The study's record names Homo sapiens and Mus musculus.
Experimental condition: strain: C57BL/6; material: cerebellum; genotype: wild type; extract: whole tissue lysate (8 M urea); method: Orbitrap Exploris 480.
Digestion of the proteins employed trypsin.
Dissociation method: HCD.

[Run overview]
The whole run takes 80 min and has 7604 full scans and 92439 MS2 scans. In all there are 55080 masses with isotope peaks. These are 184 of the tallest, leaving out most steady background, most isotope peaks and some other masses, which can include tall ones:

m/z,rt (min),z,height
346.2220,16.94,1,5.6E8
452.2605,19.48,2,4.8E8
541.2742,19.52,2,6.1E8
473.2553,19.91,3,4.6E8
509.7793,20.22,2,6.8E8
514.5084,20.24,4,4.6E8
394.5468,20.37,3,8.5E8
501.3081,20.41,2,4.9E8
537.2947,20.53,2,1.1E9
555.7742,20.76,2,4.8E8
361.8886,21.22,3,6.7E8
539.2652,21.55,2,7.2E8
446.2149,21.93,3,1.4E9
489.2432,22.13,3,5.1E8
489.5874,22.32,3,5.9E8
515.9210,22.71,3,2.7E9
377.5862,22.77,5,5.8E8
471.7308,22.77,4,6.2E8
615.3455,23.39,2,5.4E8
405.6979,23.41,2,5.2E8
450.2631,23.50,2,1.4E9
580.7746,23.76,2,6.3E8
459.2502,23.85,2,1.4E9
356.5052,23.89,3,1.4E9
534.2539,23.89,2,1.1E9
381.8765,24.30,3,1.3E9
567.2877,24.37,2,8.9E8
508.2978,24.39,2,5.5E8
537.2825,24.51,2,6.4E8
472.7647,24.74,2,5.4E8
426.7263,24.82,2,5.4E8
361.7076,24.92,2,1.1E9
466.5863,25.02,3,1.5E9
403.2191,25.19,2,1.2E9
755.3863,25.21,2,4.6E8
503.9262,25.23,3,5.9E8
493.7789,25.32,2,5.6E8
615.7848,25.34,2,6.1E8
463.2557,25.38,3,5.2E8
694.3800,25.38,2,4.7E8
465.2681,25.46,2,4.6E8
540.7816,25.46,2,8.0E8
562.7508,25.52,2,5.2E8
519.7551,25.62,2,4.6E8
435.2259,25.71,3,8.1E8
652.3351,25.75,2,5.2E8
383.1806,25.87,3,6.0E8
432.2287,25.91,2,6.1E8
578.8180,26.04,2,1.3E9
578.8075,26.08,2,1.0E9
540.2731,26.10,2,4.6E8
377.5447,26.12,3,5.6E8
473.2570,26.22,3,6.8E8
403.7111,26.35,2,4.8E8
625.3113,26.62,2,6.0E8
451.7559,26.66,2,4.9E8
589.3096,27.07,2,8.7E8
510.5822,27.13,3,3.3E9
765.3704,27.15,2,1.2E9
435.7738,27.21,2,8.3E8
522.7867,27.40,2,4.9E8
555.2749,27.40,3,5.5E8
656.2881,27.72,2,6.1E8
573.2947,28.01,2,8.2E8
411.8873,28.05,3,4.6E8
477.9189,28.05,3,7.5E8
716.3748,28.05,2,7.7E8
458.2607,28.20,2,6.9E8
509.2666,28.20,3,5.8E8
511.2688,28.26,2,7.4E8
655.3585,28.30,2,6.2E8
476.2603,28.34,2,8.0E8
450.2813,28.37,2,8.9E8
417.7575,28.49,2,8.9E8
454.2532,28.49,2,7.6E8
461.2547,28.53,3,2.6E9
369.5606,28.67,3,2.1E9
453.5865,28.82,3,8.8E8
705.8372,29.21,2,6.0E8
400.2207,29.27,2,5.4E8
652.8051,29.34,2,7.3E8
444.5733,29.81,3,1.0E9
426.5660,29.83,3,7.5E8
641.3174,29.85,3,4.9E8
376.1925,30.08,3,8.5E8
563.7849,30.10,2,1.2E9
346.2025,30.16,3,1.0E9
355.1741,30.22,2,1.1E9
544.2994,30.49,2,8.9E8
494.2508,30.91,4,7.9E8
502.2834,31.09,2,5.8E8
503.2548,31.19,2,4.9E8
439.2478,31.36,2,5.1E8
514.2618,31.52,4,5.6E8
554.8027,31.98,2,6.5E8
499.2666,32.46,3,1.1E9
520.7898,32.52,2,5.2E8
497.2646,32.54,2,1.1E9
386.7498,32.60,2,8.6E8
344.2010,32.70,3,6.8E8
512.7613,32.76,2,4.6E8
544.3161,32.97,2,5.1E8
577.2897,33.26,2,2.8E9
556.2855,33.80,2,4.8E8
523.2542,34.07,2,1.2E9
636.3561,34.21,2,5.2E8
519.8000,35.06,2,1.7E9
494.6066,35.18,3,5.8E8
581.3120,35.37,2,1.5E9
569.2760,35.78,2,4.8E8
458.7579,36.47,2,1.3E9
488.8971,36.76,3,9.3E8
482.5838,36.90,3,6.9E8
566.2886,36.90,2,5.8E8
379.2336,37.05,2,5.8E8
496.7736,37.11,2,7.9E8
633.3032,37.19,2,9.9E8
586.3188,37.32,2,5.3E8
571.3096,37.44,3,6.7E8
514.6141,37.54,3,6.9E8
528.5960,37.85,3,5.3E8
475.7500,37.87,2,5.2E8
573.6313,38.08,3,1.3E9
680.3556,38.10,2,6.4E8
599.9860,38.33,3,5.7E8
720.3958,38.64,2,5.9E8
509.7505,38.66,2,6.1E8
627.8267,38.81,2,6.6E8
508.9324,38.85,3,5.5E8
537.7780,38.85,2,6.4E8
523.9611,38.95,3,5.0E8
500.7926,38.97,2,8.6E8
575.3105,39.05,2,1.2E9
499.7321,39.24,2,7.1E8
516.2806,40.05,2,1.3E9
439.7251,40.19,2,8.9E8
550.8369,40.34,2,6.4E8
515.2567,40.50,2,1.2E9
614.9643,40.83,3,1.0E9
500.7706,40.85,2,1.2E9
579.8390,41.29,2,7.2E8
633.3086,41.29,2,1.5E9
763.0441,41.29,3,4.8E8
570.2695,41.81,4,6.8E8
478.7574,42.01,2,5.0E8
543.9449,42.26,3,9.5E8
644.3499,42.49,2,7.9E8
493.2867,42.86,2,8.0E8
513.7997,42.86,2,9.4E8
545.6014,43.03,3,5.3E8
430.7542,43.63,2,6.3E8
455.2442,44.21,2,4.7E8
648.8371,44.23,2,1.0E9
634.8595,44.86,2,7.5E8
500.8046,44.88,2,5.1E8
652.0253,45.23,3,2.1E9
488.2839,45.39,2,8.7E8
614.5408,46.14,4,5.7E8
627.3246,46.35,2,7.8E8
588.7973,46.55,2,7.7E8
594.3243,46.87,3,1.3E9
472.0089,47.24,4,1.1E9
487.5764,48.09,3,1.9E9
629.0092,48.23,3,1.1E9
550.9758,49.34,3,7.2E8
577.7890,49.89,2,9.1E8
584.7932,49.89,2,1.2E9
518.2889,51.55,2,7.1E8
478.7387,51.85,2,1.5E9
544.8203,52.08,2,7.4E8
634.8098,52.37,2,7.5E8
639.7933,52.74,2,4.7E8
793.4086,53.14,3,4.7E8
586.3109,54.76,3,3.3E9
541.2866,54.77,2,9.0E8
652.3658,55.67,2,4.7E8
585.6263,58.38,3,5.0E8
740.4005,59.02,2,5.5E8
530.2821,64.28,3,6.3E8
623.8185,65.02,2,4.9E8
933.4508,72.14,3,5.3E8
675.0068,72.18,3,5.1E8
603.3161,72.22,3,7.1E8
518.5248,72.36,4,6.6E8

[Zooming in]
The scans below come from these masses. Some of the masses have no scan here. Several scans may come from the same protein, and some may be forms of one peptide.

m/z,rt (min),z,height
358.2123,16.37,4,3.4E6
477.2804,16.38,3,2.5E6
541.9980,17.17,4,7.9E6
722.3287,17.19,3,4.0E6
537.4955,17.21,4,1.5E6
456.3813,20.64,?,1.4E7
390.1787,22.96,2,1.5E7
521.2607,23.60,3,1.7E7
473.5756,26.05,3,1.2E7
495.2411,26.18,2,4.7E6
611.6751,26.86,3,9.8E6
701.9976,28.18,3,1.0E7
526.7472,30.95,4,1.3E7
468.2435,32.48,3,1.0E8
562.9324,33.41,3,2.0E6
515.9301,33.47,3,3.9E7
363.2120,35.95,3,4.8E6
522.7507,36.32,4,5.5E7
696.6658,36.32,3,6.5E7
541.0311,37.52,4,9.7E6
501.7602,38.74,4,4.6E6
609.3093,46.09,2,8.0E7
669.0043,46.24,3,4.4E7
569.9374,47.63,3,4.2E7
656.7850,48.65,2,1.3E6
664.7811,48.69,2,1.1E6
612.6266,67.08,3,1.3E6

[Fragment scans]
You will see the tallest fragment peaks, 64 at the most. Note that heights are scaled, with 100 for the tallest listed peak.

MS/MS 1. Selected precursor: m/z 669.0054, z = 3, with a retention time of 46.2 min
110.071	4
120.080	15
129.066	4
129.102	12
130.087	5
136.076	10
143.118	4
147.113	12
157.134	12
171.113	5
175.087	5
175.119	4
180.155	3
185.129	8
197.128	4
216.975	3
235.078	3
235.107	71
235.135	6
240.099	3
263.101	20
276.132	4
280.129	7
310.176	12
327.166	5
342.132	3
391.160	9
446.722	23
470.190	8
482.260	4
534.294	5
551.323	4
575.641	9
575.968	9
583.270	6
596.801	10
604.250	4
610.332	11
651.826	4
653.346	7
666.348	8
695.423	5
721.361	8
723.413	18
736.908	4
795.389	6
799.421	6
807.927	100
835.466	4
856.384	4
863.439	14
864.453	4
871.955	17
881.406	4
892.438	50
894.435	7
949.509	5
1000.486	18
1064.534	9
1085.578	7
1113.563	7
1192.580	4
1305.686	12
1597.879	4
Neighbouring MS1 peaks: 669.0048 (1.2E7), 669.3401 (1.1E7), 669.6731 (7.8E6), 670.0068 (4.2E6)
Peptide: DFQPVREQIPEDQLYK
Match confidence: 99%
Next best: none found
Fragment ions:
ion	m/z
y13(2+)	807.927
a2	235.107
y7	892.438
y7(2+)	446.722
b2	263.101
b8	1000.486
internal-PVREQI	723.413
y14(2+)	871.955
imm F	120.080
y14-NH3(2+)	863.439
y1-H2O	129.102
y1	147.113
y2	310.176
internal-PVREQ	610.332
b10-H2O(2+)	596.801
imm Y	136.076
b3	391.160
y5	666.348
internal-PEDQ	470.190
a9	1085.578
b9	1113.563
y6	795.389
y13-NH3(2+)	799.421
internal-PEDQL	583.270
y1-NH3	130.087
y4-NH3	534.294
y4	551.323
internal-PV	197.128
internal-FQ	276.132
internal-PED	342.132

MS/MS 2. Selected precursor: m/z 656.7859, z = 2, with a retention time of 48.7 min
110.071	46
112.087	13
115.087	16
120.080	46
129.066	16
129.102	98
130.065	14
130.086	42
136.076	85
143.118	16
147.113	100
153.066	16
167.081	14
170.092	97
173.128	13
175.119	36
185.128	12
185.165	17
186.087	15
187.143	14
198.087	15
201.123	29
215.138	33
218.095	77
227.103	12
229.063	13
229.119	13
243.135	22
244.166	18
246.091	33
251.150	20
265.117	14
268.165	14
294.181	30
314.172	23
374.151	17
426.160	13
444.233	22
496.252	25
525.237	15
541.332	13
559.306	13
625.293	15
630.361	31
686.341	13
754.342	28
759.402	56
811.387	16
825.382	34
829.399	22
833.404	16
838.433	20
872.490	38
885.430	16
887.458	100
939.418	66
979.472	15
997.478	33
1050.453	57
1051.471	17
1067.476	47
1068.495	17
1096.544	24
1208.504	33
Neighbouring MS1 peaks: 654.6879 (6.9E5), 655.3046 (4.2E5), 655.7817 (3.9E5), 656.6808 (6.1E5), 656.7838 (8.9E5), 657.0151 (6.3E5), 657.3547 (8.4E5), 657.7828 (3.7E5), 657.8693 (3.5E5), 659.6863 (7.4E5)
Peptide: NMQNAEEW(+15.99)FK
Match confidence: 90%
Next best: none found
Fragment ions:
ion	m/z
y1	147.113
y1-H2O	129.102
a2	218.095
y7	939.418
y8-NH3	1050.453
y8	1067.476
imm F	120.080
y1-NH3	130.086
y6	825.382
b2	246.091
y2	294.181
y5	754.342
y3	496.252
b3	374.151
y4	625.293
y8-H2O(2+)	525.237
b2-NH3	229.063

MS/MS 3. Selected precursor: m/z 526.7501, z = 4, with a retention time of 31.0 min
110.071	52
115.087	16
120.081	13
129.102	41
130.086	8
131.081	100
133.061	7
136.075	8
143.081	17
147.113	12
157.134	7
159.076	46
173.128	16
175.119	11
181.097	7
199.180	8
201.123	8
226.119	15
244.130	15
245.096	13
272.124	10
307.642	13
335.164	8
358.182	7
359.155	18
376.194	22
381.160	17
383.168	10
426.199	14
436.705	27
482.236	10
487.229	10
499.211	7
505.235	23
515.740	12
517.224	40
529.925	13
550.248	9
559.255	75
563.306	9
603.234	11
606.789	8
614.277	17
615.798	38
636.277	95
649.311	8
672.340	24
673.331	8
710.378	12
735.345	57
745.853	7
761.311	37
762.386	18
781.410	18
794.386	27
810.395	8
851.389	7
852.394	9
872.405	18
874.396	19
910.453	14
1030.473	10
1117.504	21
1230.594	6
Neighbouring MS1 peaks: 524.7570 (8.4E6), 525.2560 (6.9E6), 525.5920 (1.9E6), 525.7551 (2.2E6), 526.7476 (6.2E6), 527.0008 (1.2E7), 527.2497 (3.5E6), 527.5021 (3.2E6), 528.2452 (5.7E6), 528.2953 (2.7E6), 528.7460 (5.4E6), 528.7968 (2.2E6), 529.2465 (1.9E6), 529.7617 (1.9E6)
Peptide: SADKDPM(+15.99)LLSGTHVMEGSGR
Match confidence: 99%
Next best: none found
Fragment ions:
ion	m/z
a2	131.081
y6	636.277
y11(2+)	559.255
y7	735.345
imm H	110.071
b2	159.076
b5	517.224
y12(2+)	615.798
b7	761.311
y15(2+)	794.386
y8(2+)	436.705
y13(2+)	672.340
y5	505.235
y4	376.194
y11	1117.504
b8	874.396
y8	872.405
y15-CH4SO(2+)	762.386
internal-DKD	359.155
b6	614.277
b7(2+)	381.160
internal-LS-CO	173.128
internal-DK	244.130
y15(3+)	529.925
b6(2+)	307.642
internal-PM(+15.99)	245.096
y10(2+)	515.740
y1	175.119
internal-SGTH	383.168
y10	1030.473
y9(2+)	487.229
y11-H2O(2+)	550.248
y12-H2O(2+)	606.789
b8-CH4SO	810.395
internal-LS	201.123
y18(3+)	649.311
y4-H2O	358.182
b5-H2O	499.211
y14(2+)	745.853
y12	1230.594

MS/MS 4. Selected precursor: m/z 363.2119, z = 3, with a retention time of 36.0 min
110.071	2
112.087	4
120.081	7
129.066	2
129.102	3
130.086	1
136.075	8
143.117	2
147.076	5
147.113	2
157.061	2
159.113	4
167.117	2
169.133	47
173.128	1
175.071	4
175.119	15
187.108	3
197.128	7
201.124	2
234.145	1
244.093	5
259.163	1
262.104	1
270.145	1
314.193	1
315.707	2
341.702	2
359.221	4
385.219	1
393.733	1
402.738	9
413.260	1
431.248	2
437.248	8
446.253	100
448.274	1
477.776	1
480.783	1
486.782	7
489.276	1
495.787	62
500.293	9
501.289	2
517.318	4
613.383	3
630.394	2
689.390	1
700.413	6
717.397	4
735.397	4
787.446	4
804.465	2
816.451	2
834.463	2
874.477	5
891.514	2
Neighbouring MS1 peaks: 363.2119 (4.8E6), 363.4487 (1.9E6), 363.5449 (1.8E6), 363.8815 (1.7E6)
Peptide: PVSSSLSVRR
Match confidence: 99%
Next best: none found
Fragment ions:
ion	m/z
y8(2+)	446.253
y9(2+)	495.787
a2	169.133
y1	175.119
y7(2+)	402.738
y4-NH3	500.293
y8-H2O(2+)	437.248
b2	197.128
y9-H2O(2+)	486.782
y6-NH3	700.413
internal-SS-CO	147.076
internal-SSS-H2O	244.093
y8-NH3	874.477
internal-SS	175.071
y7-NH3	787.446
y6(2+)	359.221
y4	517.318
imm R-NH3	112.087
internal-VS-CO	159.113
y5-NH3	613.383
internal-VS	187.108
y7	804.465
y5(2+)	315.707
internal-SL	201.124
internal-SS-H2O	157.061
y7-H2O(2+)	393.733
y4(2+)	259.163
y2-NH3	314.193
internal-SL-CO	173.128
y3-NH3	413.260
internal-SSS	262.104

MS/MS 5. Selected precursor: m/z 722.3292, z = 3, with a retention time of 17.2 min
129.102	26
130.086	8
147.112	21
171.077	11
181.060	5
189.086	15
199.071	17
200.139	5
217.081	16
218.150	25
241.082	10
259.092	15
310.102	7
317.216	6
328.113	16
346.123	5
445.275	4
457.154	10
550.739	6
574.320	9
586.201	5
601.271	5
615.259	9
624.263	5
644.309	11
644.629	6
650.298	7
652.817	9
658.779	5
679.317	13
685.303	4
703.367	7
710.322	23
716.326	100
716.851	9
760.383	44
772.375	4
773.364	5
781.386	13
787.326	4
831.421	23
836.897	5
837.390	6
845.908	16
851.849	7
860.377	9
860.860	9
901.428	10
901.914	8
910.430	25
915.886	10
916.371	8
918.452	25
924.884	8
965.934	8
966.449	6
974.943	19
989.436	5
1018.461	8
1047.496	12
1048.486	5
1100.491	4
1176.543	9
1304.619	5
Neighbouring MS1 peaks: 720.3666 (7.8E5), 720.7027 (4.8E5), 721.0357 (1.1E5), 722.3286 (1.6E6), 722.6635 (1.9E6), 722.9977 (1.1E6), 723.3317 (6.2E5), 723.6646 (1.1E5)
Peptide: ESEEEEKKEESAGEEQVAK
Match confidence: 99%
Next best: none found
Fragment ions:
ion	m/z
p-H2O(3+)	716.326
y7	760.383
y1-H2O	129.102
y16(2+)	910.430
y9	918.452
y2	218.150
y8	831.421
y1	147.112
y17(2+)	974.943
b2-H2O	199.071
b3-H2O	328.113
y15(2+)	845.908
b2	217.081
a2	189.086
internal-EE	259.092
y18(3+)	679.317
y14(2+)	781.386
y10	1047.496
y12-NH3(2+)	644.309
b4-H2O	457.154
b16-H2O(2+)	915.886
y9-NH3	901.428
internal-EE-H2O	241.082
y11	1176.543
b15(2+)	860.860
y5	574.320
y12(2+)	652.817
b10-H2O(2+)	615.259
y1-NH3	130.086
y16-NH3(2+)	901.914
b16-NH3(2+)	916.371
y17-H2O(2+)	965.934
y18(2+)	1018.461
b16(2+)	924.884
y6	703.367
y17(3+)	650.298
b15-H2O(2+)	851.849
y17-NH3(2+)	966.449
y3	317.216
y15-NH3(2+)	837.390
b9-H2O(2+)	550.739
b5-H2O	586.201
y12	1304.619
b8	989.436
b11-H2O(2+)	658.779
b3	346.123
y15-H2O(2+)	836.897
b10(2+)	624.263
y2-H2O	200.139
b14-H2O(2+)	787.326
y4	445.275
b9-H2O	1100.491
y14-H2O(2+)	772.375

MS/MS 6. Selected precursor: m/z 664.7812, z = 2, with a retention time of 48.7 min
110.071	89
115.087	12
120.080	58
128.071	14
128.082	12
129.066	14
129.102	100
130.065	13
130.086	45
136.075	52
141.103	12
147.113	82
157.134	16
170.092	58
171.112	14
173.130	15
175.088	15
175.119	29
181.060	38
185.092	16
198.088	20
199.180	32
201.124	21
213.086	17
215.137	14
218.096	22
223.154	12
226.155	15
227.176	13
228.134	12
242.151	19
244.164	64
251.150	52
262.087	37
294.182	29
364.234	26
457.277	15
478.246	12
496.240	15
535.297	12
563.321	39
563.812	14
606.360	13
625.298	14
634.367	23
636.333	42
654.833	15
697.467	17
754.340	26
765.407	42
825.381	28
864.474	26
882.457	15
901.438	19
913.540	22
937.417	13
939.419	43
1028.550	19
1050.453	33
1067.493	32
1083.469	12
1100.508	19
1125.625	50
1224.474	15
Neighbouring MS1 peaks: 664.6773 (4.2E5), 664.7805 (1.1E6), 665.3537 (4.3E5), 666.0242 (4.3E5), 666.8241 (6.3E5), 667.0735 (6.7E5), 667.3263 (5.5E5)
Relative to scan 2, the neutral mass is about 15.99 Da heavier. Shared peaks include scan 2's y1, y2, y4, y5, y6 and y7. Moved by the same mass: scan 2's b2 to 262.087.
Peptide: NM(+15.99)QNAEEW(+15.99)FK
Match confidence: 75%
Next best: none of these (25%)
Fragment ions:
ion	m/z
y1-H2O	129.102
y1	147.113
imm F	120.080
y1-NH3	130.086
y7	939.419
b2	262.087
y8-NH3	1050.453
y2	294.182
y6	825.381
y5	754.340
b2-CH4SO	198.088
y4	625.298
y3-H2O	478.246

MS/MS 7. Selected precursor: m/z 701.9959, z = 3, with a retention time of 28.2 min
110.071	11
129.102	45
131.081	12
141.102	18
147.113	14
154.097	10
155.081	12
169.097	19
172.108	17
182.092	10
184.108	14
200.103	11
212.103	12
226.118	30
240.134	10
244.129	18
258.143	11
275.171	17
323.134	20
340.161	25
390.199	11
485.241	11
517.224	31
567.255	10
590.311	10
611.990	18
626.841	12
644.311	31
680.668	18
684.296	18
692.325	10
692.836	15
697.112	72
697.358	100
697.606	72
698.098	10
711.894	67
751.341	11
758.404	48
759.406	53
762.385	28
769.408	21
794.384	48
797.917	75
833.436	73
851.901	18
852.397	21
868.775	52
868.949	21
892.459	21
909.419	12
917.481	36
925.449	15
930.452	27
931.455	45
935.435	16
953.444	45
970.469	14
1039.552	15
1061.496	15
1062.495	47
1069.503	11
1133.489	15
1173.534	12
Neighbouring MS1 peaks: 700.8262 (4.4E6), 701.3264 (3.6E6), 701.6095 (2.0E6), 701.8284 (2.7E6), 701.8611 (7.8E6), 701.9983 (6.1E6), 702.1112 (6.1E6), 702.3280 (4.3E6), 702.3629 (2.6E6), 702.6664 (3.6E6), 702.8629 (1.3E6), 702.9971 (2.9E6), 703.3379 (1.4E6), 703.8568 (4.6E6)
Peptide: SADKDPMLLSGTHVM(+15.99)EGSGR
Match confidence: 60%
Next best: none of these (40%)
Fragment ions:
ion	m/z
y15(2+)	794.384
b5	517.224
y15-CH4SO(2+)	762.385
y16(2+) M+1	852.397
y16(2+)	851.901
p-CH4SO(3+)	680.668
y11	1133.489
y9-CH4SO	925.449
a2	131.081
imm H	110.071
y11-CH4SO	1069.503
y7	751.341
y11(2+)	567.255

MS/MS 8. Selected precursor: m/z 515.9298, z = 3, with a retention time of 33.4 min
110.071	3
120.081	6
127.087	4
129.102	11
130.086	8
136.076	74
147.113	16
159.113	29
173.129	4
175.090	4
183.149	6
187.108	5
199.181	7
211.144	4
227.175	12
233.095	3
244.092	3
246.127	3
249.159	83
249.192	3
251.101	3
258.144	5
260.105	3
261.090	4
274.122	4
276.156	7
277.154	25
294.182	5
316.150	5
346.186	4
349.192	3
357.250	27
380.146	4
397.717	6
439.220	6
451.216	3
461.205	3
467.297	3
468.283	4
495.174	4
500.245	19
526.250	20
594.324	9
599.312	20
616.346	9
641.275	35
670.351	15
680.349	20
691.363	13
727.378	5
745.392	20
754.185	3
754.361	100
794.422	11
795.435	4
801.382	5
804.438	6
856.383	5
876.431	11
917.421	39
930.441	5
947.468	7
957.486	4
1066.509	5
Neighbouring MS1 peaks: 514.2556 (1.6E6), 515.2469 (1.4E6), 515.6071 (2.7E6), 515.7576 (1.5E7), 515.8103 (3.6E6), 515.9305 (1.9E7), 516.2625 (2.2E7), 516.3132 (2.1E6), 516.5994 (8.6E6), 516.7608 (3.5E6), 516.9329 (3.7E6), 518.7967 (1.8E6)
Peptide: KQDGAVAMEMQPLK
Match confidence: 99%
Next best: none found
Fragment ions:
ion	m/z
y3	357.250
y6	745.392
b6	599.312
b5	500.245
y1	147.113
b7	670.351
y7	876.431
y1-H2O	129.102
y5	616.346
y1-NH3	130.086
y8	947.468
b2-H2O(2+)	120.081
b9	930.441
y6-H2O	727.378
y4-NH3	468.283
internal-DGA	244.092
y4-H2O	467.297

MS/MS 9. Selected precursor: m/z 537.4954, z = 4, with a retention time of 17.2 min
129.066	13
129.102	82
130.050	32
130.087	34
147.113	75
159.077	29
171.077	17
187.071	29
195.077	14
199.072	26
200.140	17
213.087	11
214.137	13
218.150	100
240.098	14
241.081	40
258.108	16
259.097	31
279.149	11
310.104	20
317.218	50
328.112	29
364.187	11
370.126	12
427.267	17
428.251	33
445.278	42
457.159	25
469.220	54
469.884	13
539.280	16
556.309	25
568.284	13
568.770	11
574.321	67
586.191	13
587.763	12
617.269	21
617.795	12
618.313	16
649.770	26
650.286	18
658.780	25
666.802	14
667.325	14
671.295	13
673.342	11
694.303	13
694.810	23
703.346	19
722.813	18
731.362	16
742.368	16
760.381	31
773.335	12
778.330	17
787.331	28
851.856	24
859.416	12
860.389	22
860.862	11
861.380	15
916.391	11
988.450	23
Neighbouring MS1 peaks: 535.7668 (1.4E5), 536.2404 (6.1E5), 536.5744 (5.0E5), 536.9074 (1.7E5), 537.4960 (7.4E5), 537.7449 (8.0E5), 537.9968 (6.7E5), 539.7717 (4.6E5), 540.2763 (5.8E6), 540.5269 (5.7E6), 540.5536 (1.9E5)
Peptide: ES(-18.01)EEEEKKEESAGEEQVAK
Match confidence: 15%
Next best: ESEEEEKKEES(-18.01)AGEEQVAK (15%); ESE(-18.01)EEEKKEESAGEEQVAK (15%); E(-18.01)SEEEEKKEESAGEEQVAK (10%); none of these (45%)
Too few site-determining ions to place the modification firmly.
Fragment ions (best match):
ion	m/z
y2	218.150
y1-H2O	129.102
y1	147.113
y5	574.321
y3	317.218
y4	445.278
y1-NH3	130.087
y4-NH3	428.251
y7	760.381
internal-GE	187.071
internal-SA	159.077
b3	328.112
b14(2+)	787.331
b2	199.072
b11-H2O(2+)	649.770
b4	457.159
y5-H2O	556.309
b11(2+)	658.780
b15(2+)	851.856
b3-H2O	310.104
b13(2+)	722.813
a2	171.077
y2-H2O	200.140
b14-H2O(2+)	778.330
y4-H2O	427.267
y7-H2O	742.368
internal-EQ	258.108
internal-EQ-H2O	240.098
b12(2+)	694.303
b5	586.191
internal-AG	129.066
y5-NH3(2+)	279.149

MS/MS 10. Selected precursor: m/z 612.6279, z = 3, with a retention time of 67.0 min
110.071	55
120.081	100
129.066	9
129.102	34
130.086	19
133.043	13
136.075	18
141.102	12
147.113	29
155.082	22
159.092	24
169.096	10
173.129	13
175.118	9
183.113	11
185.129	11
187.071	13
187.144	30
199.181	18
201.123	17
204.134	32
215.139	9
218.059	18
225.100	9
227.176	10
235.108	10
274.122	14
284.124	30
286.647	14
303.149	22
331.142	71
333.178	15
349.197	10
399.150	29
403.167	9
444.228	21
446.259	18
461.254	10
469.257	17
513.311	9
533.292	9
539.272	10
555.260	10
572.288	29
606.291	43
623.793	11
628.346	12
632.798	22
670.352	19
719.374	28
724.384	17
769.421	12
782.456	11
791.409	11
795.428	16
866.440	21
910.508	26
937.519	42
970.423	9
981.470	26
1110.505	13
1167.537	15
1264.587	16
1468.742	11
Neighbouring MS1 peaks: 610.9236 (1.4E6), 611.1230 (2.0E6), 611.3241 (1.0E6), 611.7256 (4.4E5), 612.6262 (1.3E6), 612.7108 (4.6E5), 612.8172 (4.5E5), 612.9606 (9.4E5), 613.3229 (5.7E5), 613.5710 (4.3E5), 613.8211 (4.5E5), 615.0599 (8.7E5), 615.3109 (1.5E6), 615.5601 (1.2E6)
Peptide: C(+57.02)GIIQPGEDFLC(+57.02)LEGK
Match confidence: 99%
Next best: none found
Fragment ions:
ion	m/z
imm F	120.081
b3	331.142
y5	606.291
y1-H2O	129.102
y2	204.134
internal-PGE	284.124
y1	147.113
internal-PGED	399.150
b5	572.288
y6	719.374
y8	981.470
a3	303.149
internal-PG	155.082
y11(2+)	632.798
b4	444.228
y7	866.440
y1-NH3	130.086
internal-II-CO	199.181
b2	218.059
y4	446.259
y11	1264.587
y3	333.178
y10	1167.537
internal-LC(+57.02)	274.122
a1	133.043
internal-GE	187.071
y9	1110.505
y11-H2O(2+)	623.793
internal-II	227.176
b5-NH3	555.260
internal-C(+57.02)LE	403.167
b9	970.423

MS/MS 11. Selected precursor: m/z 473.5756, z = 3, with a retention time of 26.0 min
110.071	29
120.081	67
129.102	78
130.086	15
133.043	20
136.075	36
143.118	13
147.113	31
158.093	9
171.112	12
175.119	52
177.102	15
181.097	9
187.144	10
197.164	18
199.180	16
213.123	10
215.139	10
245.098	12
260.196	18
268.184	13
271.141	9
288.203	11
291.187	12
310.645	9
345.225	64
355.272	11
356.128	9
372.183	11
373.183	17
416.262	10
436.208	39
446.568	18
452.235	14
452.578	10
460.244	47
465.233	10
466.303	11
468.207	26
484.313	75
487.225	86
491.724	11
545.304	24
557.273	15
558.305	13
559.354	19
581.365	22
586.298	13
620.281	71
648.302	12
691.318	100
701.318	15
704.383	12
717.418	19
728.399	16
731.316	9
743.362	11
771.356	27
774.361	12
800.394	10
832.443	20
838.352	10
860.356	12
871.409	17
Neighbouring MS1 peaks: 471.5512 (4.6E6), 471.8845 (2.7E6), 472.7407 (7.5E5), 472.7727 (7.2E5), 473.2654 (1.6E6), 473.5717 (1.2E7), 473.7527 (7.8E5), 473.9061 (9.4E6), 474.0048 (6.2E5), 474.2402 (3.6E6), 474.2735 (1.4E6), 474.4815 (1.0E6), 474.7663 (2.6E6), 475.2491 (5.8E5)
Peptide: KIIEPM(+15.99)AC(+57.02)DGLR
Match confidence: 99%
Next best: none found
Fragment ions:
ion	m/z
y6	691.318
internal-IEPM(+15.99)	487.225
b4	484.313
y5	620.281
y3	345.225
y1	175.119
y8-CH4SO(2+)	436.208
y8(2+)	468.207
b5	581.365
imm C(cam)	133.043
y8-CH4SO	871.409
b6	728.399
y7-CH4SO	774.361
b5(2+)	291.187
b3	355.272
b4-H2O	466.303
y2	288.203
y7	838.352
y5(2+)	310.645
y1-NH3	158.093

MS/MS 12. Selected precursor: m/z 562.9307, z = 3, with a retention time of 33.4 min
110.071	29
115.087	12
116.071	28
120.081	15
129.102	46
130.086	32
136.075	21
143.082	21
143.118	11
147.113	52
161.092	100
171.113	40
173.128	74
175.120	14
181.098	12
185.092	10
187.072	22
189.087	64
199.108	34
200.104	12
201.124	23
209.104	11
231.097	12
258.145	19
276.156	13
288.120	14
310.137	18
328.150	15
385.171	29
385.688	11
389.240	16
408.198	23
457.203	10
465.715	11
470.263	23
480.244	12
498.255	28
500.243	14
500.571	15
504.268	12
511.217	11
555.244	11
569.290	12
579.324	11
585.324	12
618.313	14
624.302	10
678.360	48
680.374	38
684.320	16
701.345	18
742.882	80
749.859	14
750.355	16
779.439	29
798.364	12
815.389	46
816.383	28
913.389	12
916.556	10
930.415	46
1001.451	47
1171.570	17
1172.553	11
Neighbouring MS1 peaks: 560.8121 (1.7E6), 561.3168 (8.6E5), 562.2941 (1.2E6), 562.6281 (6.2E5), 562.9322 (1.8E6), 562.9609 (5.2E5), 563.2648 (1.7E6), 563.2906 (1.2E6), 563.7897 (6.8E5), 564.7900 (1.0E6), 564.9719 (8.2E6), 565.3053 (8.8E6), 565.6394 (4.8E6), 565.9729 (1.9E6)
Peptide: TSPTEGLADNT(-18.01)NDLEK
Match confidence: 90%
Next best: none found
Fragment ions:
ion	m/z
a2	161.092
b2	189.087
y1	147.113
y9	1001.451
y8	930.415
y1-H2O	129.102
y7	815.389
y1-NH3	130.086
internal-PTEG	385.171
internal-PTEGL	498.255
y7(2+)	408.198
a3	258.145
y6	701.345
y11	1171.570
y6-NH3	684.320
y3	389.240
y14(2+) M+1	750.355
internal-PTE	328.150
internal-TEG	288.120
y5	618.313
y14(3+)	500.243
y14(2+)	749.859
y2	276.156
internal-PTEGLA	569.290
y7-NH3	798.364
y8-NH3	913.389
y4	504.268
y8(2+)	465.715
b6-H2O	555.244
y8-NH3(2+)	457.203

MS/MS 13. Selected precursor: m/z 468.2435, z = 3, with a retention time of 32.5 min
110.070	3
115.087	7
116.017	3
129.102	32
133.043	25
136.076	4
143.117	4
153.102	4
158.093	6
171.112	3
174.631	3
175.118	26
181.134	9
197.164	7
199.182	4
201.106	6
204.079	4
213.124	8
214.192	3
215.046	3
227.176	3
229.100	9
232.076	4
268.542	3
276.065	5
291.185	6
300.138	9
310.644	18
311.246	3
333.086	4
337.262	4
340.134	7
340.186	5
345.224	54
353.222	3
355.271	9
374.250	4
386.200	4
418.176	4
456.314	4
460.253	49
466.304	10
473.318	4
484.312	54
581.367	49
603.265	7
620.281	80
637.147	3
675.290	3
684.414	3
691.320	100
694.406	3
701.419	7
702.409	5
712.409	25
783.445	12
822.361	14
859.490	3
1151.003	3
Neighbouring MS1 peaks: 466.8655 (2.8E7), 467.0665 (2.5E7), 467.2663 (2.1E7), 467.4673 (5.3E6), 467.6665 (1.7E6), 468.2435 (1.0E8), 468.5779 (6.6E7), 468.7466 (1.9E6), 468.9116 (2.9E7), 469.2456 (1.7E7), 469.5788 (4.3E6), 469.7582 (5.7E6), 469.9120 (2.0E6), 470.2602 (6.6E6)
Compared with scan 11, the neutral mass is about 16.00 Da lighter. Shared peaks include scan 11's b4, b5, b5(2+), y1, y3, y5, y5(2+) and y6. Moved by the same mass: that scan's b6 to 712.409, y7 to 822.361.
Peptide: KIIEPMAC(+57.02)DGLR
Match confidence: 99%
Next best: none found
Fragment ions:
ion	m/z
y6	691.320
y5	620.281
y3	345.224
b4	484.312
y4	460.253
b5	581.367
y1	175.118
imm C(cam)	133.043
b6	712.409
y5(2+)	310.644
y7	822.361
b7	783.445
b4-H2O	466.304
internal-PM	229.100
internal-PMA	300.138
b3	355.271
y1-NH3	158.093
b5(2+)	291.185
internal-PM-CO	201.106
internal-IEP	340.186
internal-C(+57.02)D	276.065
internal-GL-CO	143.117
b3-H2O	337.262
internal-AC(+57.02)-CO	204.079
internal-AC(+57.02)	232.076
internal-II-CO	199.182
internal-C(+57.02)DG	333.086
internal-GL	171.112
a6	684.414
internal-II	227.176
a2	214.192

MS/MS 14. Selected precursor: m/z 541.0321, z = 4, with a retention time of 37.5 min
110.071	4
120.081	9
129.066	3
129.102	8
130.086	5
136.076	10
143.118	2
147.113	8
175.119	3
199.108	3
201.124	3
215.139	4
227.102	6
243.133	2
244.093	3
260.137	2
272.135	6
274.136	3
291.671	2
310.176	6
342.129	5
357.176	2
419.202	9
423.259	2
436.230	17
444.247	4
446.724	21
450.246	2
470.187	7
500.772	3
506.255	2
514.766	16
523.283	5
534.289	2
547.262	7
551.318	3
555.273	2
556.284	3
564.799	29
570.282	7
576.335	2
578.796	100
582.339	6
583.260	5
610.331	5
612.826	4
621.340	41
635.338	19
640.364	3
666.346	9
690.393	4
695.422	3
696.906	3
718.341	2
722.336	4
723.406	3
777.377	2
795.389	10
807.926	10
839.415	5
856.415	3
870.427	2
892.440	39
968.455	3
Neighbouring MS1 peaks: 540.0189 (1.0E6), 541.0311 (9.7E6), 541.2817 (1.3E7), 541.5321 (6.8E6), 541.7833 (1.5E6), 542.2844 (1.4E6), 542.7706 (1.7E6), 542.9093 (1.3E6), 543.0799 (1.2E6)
Relative to scan 1, the neutral mass is about 156.10 Da heavier. The peaks in common include that scan's y1, y2, y4, y5, y6, y7, y7(2+) and y13(2+). Shifted by that mass: that scan's b2 to 419.202 (b3 here), b3 to 547.262 (b4 here).
Peptide: RDFQPVREQIPEDQLYK
Match confidence: 99%
Next best: none found
Fragment ions:
ion	m/z
b9(2+)	578.796
y7	892.440
y7(2+)	446.724
b10(2+)	635.338
b8(2+)	514.766
imm Y	136.076
y6	795.389
y13(2+)	807.926
imm F	120.081
b3	419.202
y5	666.346
y1-H2O	129.102
y1	147.113
internal-PEDQ	470.187
b4	547.262
b9-NH3(2+)	570.282
y2	310.176
b2	272.135
internal-PE	227.102
internal-PVREQ	610.331
y1-NH3	130.086
internal-PED	342.129
internal-DQ	244.093
internal-PE-CO	199.108
y4	551.318
b4(2+)	274.136
b7(2+)	450.246
y3	423.259
internal-DQL	357.176
y6-H2O	777.377
y4-NH3	534.289
b8-NH3(2+)	506.255

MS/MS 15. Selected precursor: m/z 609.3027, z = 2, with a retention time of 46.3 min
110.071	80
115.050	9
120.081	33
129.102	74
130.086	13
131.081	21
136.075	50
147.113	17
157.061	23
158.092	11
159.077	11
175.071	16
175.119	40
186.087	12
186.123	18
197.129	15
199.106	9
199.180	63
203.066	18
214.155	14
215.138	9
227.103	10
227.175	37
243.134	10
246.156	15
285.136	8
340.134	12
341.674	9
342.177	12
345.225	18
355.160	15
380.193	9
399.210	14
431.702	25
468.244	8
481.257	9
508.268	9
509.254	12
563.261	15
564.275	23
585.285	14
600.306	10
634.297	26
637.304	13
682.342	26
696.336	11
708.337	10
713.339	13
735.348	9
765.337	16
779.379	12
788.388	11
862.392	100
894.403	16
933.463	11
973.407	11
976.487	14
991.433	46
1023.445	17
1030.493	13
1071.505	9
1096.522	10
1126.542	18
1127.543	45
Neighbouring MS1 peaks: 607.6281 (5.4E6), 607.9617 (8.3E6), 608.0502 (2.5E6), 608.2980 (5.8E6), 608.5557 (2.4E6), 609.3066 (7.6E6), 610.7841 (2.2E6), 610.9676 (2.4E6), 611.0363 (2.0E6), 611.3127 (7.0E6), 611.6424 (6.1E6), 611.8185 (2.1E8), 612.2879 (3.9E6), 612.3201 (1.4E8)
Peptide: IIEPMACDGLR
Match confidence: 99%
Next best: none found
Fragment ions:
ion	m/z
y8	862.392
a2	199.180
y9	991.433
y1	175.119
b2	227.175
y6	634.297
y8(2+)	431.702
y3	345.225
y7	765.337
y5	563.261
y1-NH3	158.092

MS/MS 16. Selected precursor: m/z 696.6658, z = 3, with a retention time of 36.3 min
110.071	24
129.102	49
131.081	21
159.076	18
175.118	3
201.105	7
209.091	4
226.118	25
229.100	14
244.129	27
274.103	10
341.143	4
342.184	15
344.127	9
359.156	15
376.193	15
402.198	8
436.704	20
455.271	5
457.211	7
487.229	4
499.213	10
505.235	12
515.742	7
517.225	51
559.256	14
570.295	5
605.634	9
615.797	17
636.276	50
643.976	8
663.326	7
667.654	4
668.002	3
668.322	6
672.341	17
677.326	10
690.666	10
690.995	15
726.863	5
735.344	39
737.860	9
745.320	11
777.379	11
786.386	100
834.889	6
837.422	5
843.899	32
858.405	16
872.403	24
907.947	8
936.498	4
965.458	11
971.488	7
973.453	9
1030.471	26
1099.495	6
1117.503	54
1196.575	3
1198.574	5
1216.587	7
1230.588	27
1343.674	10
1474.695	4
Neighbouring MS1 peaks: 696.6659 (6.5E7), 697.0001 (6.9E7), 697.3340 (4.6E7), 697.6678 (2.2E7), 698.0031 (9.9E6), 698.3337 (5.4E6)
Compared with scan 3, this peptide measures about 16.00 Da lighter. The peaks in common include scan 3's y9(2+), y10, y10(2+), y11, y11(2+), y12, y12(2+) and y13(2+). Moved by the same mass, divided by the ion's charge: that scan's b7 to 745.320, b8 to 858.405, y14(2+) to 737.860, y15(2+) to 786.386, y18(3+) to 643.976.
Peptide: SADKDPMLLSGTHVMEGSGR
Match confidence: 99%
Next best: none found
Fragment ions:
ion	m/z
y15(2+)	786.386
y11	1117.503
b5	517.225
y6	636.276
y7	735.344
y16(2+)	843.899
internal-DK	244.129
y12	1230.588
y10	1030.471
y8	872.403
imm H	110.071
a2	131.081
y8(2+)	436.704
b2	159.076
y12(2+)	615.797
y13(2+)	672.341
b8	858.405
y4	376.193
internal-DKD	359.156
internal-PML	342.184
p-NH3(3+)	690.995
internal-PM	229.100
y11(2+)	559.256
y5	505.235
b7	745.320
y18(2+)	965.458
y15-H2O(2+)	777.379
p-H2O(3+)	690.666
b13(2+)	677.326
b5-H2O	499.213
b3	274.103
y13	1343.674
y14(2+)	737.860
y9	973.453
y17(3+)	605.634
internal-DPM	344.127
y17(2+)	907.947
y18(3+)	643.976
b4	402.198
b9	971.488
internal-DPML	457.211
internal-PM-CO	201.105
y10(2+)	515.742
b12	1216.587
b13-H2O(2+)	668.322
y11-H2O	1099.495
y16-H2O(2+)	834.889
internal-PMLL	455.271
b12-H2O	1198.574
b14(2+)	726.863
y19(3+)	667.654
y9(2+)	487.229
y1	175.118

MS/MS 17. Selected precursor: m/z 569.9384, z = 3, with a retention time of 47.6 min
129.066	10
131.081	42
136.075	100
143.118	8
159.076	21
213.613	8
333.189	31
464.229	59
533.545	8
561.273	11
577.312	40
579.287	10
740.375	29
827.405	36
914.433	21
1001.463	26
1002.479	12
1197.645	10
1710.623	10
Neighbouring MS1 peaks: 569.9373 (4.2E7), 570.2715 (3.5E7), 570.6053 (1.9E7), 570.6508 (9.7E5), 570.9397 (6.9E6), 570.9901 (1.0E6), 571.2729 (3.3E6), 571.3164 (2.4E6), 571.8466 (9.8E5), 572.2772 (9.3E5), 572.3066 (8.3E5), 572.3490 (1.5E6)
Peptide: SAYSGLQSSSYLMSAR
Match confidence: 99%
Next best: none found
Fragment ions:
ion	m/z
imm Y	136.075
y4	464.229
a2	131.081
y5	577.312
y7	827.405
y3	333.189
y6	740.375
y9	1001.463
b2	159.076
y8	914.433
b6-H2O	561.273
b6	579.287

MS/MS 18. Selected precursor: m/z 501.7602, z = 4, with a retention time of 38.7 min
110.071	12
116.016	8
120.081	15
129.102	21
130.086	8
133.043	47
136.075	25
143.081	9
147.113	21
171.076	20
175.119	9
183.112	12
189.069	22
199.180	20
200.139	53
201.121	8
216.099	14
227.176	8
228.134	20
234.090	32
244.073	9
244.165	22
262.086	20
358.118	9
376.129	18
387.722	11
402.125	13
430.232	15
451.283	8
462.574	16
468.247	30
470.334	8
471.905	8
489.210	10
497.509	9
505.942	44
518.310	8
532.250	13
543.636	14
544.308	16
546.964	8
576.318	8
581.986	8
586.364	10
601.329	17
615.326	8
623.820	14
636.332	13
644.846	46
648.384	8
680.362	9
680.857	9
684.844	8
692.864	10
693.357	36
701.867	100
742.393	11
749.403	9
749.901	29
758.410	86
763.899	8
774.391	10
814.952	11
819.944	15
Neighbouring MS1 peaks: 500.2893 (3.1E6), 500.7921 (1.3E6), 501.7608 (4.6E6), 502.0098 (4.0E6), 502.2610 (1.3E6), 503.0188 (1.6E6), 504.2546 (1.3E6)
Peptide: C(+57.02)TNILNSNGELRGFRPR
Match confidence: 99%
Next best: none found
Fragment ions:
ion	m/z
y12(2+)	701.867
y13(2+)	758.410
internal-NI-CO	200.139
a1	133.043
y11(2+)	644.846
y13(3+)	505.942
y12-NH3(2+)	693.357
a2	234.090
y12(3+)	468.247
y13-NH3(2+)	749.901
b2	262.086
internal-NI	228.134
internal-IL-CO	199.180
b3	376.129
y10(2+)	601.329
y9(2+)	544.308
y11(3+)	430.232
imm F	120.081
internal-TN	216.099
y14(3+)	543.636
y11-NH3(2+)	636.332
y14(2+)	814.952
b4	489.210
y12-H2O(2+)	692.864
y1	175.119
y13-H2O(2+)	749.403
b3-H2O	358.118
p-NH3(4+)	497.509
b2-H2O	244.073
internal-IL	227.176
y16(3+)	615.326
y7(2+)	451.283

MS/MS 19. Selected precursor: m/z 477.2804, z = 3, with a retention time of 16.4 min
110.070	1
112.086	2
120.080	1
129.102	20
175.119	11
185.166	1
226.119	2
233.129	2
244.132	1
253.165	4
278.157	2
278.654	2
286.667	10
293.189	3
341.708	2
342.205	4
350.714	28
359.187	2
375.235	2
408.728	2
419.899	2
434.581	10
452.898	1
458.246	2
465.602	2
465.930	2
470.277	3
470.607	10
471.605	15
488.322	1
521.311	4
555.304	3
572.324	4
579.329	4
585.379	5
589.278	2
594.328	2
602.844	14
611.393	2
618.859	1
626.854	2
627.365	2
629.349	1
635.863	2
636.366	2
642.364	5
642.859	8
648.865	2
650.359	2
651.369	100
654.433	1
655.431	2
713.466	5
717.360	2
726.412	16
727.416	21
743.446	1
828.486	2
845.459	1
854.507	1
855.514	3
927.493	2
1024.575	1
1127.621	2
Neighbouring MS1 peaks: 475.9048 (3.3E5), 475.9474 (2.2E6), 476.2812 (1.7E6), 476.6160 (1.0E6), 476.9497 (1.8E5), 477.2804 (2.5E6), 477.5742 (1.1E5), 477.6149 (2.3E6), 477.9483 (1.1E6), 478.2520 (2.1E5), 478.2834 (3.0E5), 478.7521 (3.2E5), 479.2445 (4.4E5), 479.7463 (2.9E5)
Peptide: KPYGRDKPLISR
Match confidence: 99%
Next best: none found
Fragment ions:
ion	m/z
y11(2+)	651.369
p-NH3(3+)	471.605
y10(2+)	602.844
y1	175.119
y11(3+)	434.581
y11-NH3(2+)	642.859
y6	713.466
y11-H2O(2+)	642.364
y5	585.379
y9(2+)	521.311
y5(2+)	293.189
b6(2+)	359.187
y10-NH3(2+)	594.328
imm R-NH3	112.086
y3	375.235
y7	828.486
b6	717.360
y4	488.322
b7	845.459

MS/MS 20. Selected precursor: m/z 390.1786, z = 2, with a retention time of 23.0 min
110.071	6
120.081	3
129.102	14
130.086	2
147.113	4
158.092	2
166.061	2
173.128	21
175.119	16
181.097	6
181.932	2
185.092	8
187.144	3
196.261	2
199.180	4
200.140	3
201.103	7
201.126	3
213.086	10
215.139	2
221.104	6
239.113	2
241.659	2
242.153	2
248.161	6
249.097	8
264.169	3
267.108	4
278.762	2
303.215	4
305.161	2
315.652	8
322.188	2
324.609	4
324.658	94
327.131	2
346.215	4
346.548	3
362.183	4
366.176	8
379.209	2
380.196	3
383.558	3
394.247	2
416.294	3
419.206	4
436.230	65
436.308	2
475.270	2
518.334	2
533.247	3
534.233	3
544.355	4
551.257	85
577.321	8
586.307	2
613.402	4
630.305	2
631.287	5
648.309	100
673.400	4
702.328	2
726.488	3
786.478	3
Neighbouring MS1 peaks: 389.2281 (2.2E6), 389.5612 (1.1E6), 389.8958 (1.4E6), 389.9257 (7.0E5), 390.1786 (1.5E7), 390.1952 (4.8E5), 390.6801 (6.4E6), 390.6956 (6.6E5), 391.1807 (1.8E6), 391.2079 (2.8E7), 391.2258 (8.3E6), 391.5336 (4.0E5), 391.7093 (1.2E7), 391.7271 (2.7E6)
Peptide: MPDGGFR
Match confidence: 99%
Next best: none found
Fragment ions:
ion	m/z
y6	648.309
y6(2+)	324.658
y5	551.257
y4	436.230
y1	175.119
internal-PD	213.086
internal-PD-CO	185.092
y6-H2O(2+)	315.652
a2	201.103
y6-NH3	631.287
y3-NH3	362.183
y4-NH3	419.206
imm F	120.081
y5-H2O	533.247
y5-NH3	534.233
y6-H2O	630.305
y2-NH3	305.161
y2	322.188
y3	379.209
y1-NH3	158.092
internal-PDGG	327.131

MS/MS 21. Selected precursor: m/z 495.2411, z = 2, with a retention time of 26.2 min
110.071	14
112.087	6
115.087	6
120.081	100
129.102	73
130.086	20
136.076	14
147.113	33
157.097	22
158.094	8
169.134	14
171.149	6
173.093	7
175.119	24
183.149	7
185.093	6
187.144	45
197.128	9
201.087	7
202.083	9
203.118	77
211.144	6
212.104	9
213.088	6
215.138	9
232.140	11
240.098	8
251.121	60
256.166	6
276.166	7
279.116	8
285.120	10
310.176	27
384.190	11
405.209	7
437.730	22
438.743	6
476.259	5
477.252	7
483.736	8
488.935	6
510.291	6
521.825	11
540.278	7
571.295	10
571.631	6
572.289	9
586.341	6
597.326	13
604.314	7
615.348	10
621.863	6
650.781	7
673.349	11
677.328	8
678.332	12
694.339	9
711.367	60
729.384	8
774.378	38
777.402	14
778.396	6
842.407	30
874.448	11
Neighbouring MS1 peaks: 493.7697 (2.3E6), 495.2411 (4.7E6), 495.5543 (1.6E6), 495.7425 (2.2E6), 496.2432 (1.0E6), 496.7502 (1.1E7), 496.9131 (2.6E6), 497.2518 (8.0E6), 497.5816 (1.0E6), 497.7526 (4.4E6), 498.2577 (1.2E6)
Peptide: FMNSTVYK
Match confidence: 99%
Next best: none found
Fragment ions:
ion	m/z
imm F	120.081
y1-H2O	129.102
y6	711.367
a2	251.121
y1	147.113
y7	842.407
y2	310.176
y1-NH3	130.086
imm Y	136.076
y5	597.326
y6-NH3	694.339
b2	279.116
y4	510.291

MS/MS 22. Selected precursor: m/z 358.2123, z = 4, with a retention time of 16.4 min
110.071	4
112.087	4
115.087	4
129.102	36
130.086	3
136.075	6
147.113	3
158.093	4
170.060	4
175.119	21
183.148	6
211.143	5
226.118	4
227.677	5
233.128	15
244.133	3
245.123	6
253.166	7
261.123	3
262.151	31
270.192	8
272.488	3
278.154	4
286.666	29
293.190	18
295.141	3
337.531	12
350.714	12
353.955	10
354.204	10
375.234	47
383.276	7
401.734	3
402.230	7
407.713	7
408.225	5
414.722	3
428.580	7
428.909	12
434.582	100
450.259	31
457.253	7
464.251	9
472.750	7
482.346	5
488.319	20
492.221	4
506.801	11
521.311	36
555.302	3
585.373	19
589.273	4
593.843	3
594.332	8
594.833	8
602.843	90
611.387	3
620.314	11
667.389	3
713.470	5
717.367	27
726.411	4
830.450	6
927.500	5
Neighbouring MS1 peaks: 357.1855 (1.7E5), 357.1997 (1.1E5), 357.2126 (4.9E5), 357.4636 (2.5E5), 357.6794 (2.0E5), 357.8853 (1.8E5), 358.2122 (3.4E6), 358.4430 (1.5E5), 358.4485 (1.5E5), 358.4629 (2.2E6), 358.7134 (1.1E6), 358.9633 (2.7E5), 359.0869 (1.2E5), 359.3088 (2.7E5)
Same neutral mass as scan 19, in a different charge state and at about the same time. Recurring here: scan 19's y3, y4, y5, y5(2+), y6, y9(2+), y10(2+) and y11(3+).
Peptide: KPYGRDKPLISR
Match confidence: 99%
Next best: none found
Fragment ions:
ion	m/z
y11(3+)	434.582
y10(2+)	602.843
y3	375.234
y9(2+)	521.311
y2	262.151
b6	717.367
y1	175.119
y4	488.319
y5	585.373
y5(2+)	293.190
internal-PY-CO	233.128
p-NH3(4+) M+1	354.204
p-NH3(4+)	353.955
y10-NH3(2+) M+1	594.833
y10-NH3(2+)	594.332
y10(3+)	402.230
internal-GRDK	457.253
imm Y	136.075
y2-NH3	245.123
internal-PL-CO	183.148
internal-PL	211.143
y6	713.470
imm R-NH3	112.087
internal-PYGRD	589.273
y1-NH3	158.093
internal-YGRD	492.221
internal-PY	261.123
b7-NH3(2+)	414.722
y10-H2O(2+)	593.843

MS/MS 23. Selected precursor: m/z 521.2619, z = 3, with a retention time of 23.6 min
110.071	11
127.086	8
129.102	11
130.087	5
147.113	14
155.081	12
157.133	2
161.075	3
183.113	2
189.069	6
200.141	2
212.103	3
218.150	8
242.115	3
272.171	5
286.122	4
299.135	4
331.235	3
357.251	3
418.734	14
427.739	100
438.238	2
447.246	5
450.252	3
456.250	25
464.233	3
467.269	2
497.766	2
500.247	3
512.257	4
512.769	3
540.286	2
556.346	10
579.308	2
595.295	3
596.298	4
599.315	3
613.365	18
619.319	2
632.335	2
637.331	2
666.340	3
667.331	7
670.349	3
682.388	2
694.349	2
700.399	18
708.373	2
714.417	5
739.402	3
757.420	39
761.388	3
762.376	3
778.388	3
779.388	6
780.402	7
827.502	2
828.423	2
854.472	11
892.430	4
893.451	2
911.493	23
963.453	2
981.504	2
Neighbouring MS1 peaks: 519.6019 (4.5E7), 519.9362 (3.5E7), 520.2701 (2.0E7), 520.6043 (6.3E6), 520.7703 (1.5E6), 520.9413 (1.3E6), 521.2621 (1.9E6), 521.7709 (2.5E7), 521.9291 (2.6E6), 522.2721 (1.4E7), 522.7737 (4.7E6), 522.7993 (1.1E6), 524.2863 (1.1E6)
Relative to scan 8, the neutral mass is about 16.00 Da heavier. Recurring here: scan 8's b5, b6, b7, y1 and y3. Moved by the same mass: scan 8's y5 to 632.335, y6 to 761.388, y7 to 892.430, y8 to 963.453.
Peptide: KQDGAVAMEM(+15.99)QPLK
Match confidence: 90%
Next best: none found
Fragment ions:
ion	m/z
y1	147.113
y1-H2O	129.102
y1-NH3	130.087
y7	892.430
b5	500.247
b6	599.315
b7	670.349
y3	357.251
y6	761.388
b5-NH3(2+)	242.115
y7-CH4SO	828.423
y5	632.335
y8	963.453
Probably mixed in: MGPGSGPGALAK/2 at m/z 521.77, with b2 189.069, y2 218.150, b3 286.122, y3 331.235, y6 556.346, y7 613.365, y8 700.399, y9 757.420, y10 854.472, y11 911.493

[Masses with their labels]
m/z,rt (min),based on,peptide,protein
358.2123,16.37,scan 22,KPYGRDKPLISR,Atp2b3
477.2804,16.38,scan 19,KPYGRDKPLISR,Atp2b3
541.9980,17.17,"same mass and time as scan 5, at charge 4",ESEEEEKKEESAGEEQVAK,Nefl
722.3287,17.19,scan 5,ESEEEEKKEESAGEEQVAK,Nefl
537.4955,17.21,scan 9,ES(-18.01)EEEEKKEESAGEEQVAK (only a guess),"Nefl, if the peptide is right"
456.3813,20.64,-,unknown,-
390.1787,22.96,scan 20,MPDGGFR,Atp2b3
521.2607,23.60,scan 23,KQDGAVAMEM(+15.99)QPLK,Atp2b3
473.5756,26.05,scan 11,KIIEPM(+15.99)AC(+57.02)DGLR,Atp2b3
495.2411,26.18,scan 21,FMNSTVYK,Rgs20
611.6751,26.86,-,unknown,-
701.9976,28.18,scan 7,SADKDPMLLSGTHVM(+15.99)EGSGR (uncertain),"Atp2b3, if the peptide is right"
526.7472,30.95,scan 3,SADKDPM(+15.99)LLSGTHVMEGSGR,Atp2b3
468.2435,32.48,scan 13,KIIEPMAC(+57.02)DGLR,Atp2b3
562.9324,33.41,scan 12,TSPTEGLADNT(-18.01)NDLEK,Atp2b3
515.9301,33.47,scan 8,KQDGAVAMEMQPLK,Atp2b3
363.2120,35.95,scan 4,PVSSSLSVRR,Nefl
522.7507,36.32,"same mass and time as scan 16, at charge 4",SADKDPMLLSGTHVMEGSGR,Atp2b3
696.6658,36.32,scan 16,SADKDPMLLSGTHVMEGSGR,Atp2b3
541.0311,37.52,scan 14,RDFQPVREQIPEDQLYK,Atp2b3
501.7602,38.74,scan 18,C(+57.02)TNILNSNGELRGFRPR,Atp2b3
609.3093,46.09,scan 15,IIEPMACDGLR,Atp2b3
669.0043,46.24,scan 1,DFQPVREQIPEDQLYK,Atp2b3
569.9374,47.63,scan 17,SAYSGLQSSSYLMSAR,Nefl
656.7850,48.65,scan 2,NMQNAEEW(+15.99)FK,Nefl
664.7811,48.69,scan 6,NM(+15.99)QNAEEW(+15.99)FK (uncertain),"Nefl, if the peptide is right"
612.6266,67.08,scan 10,C(+57.02)GIIQPGEDFLC(+57.02)LEGK,Atp2b3

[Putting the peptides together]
- Scans 1, 3, 8, 10, 11, 12, 13, 14, 15, 16, 18, 19, 20, 22 and 23: 11 peptides of Calcium-transporting ATPase (Atp2b3, Q0VF55). These scans cover residues 65-80, 254-273, 322-335, 556-572, 589-595, 609-625, 633-644, 719-734 and 912-923 of its 1220 residues. Scan 7 may belong here too.
- Scans 2, 4, 5 and 17: 4 peptides of Neurofilament light polypeptide (Nefl, P08551). These scans cover residues 46-55, 273-282, 423-438 and 522-540 of its 543 residues. Scans 6 and 9 may belong here too.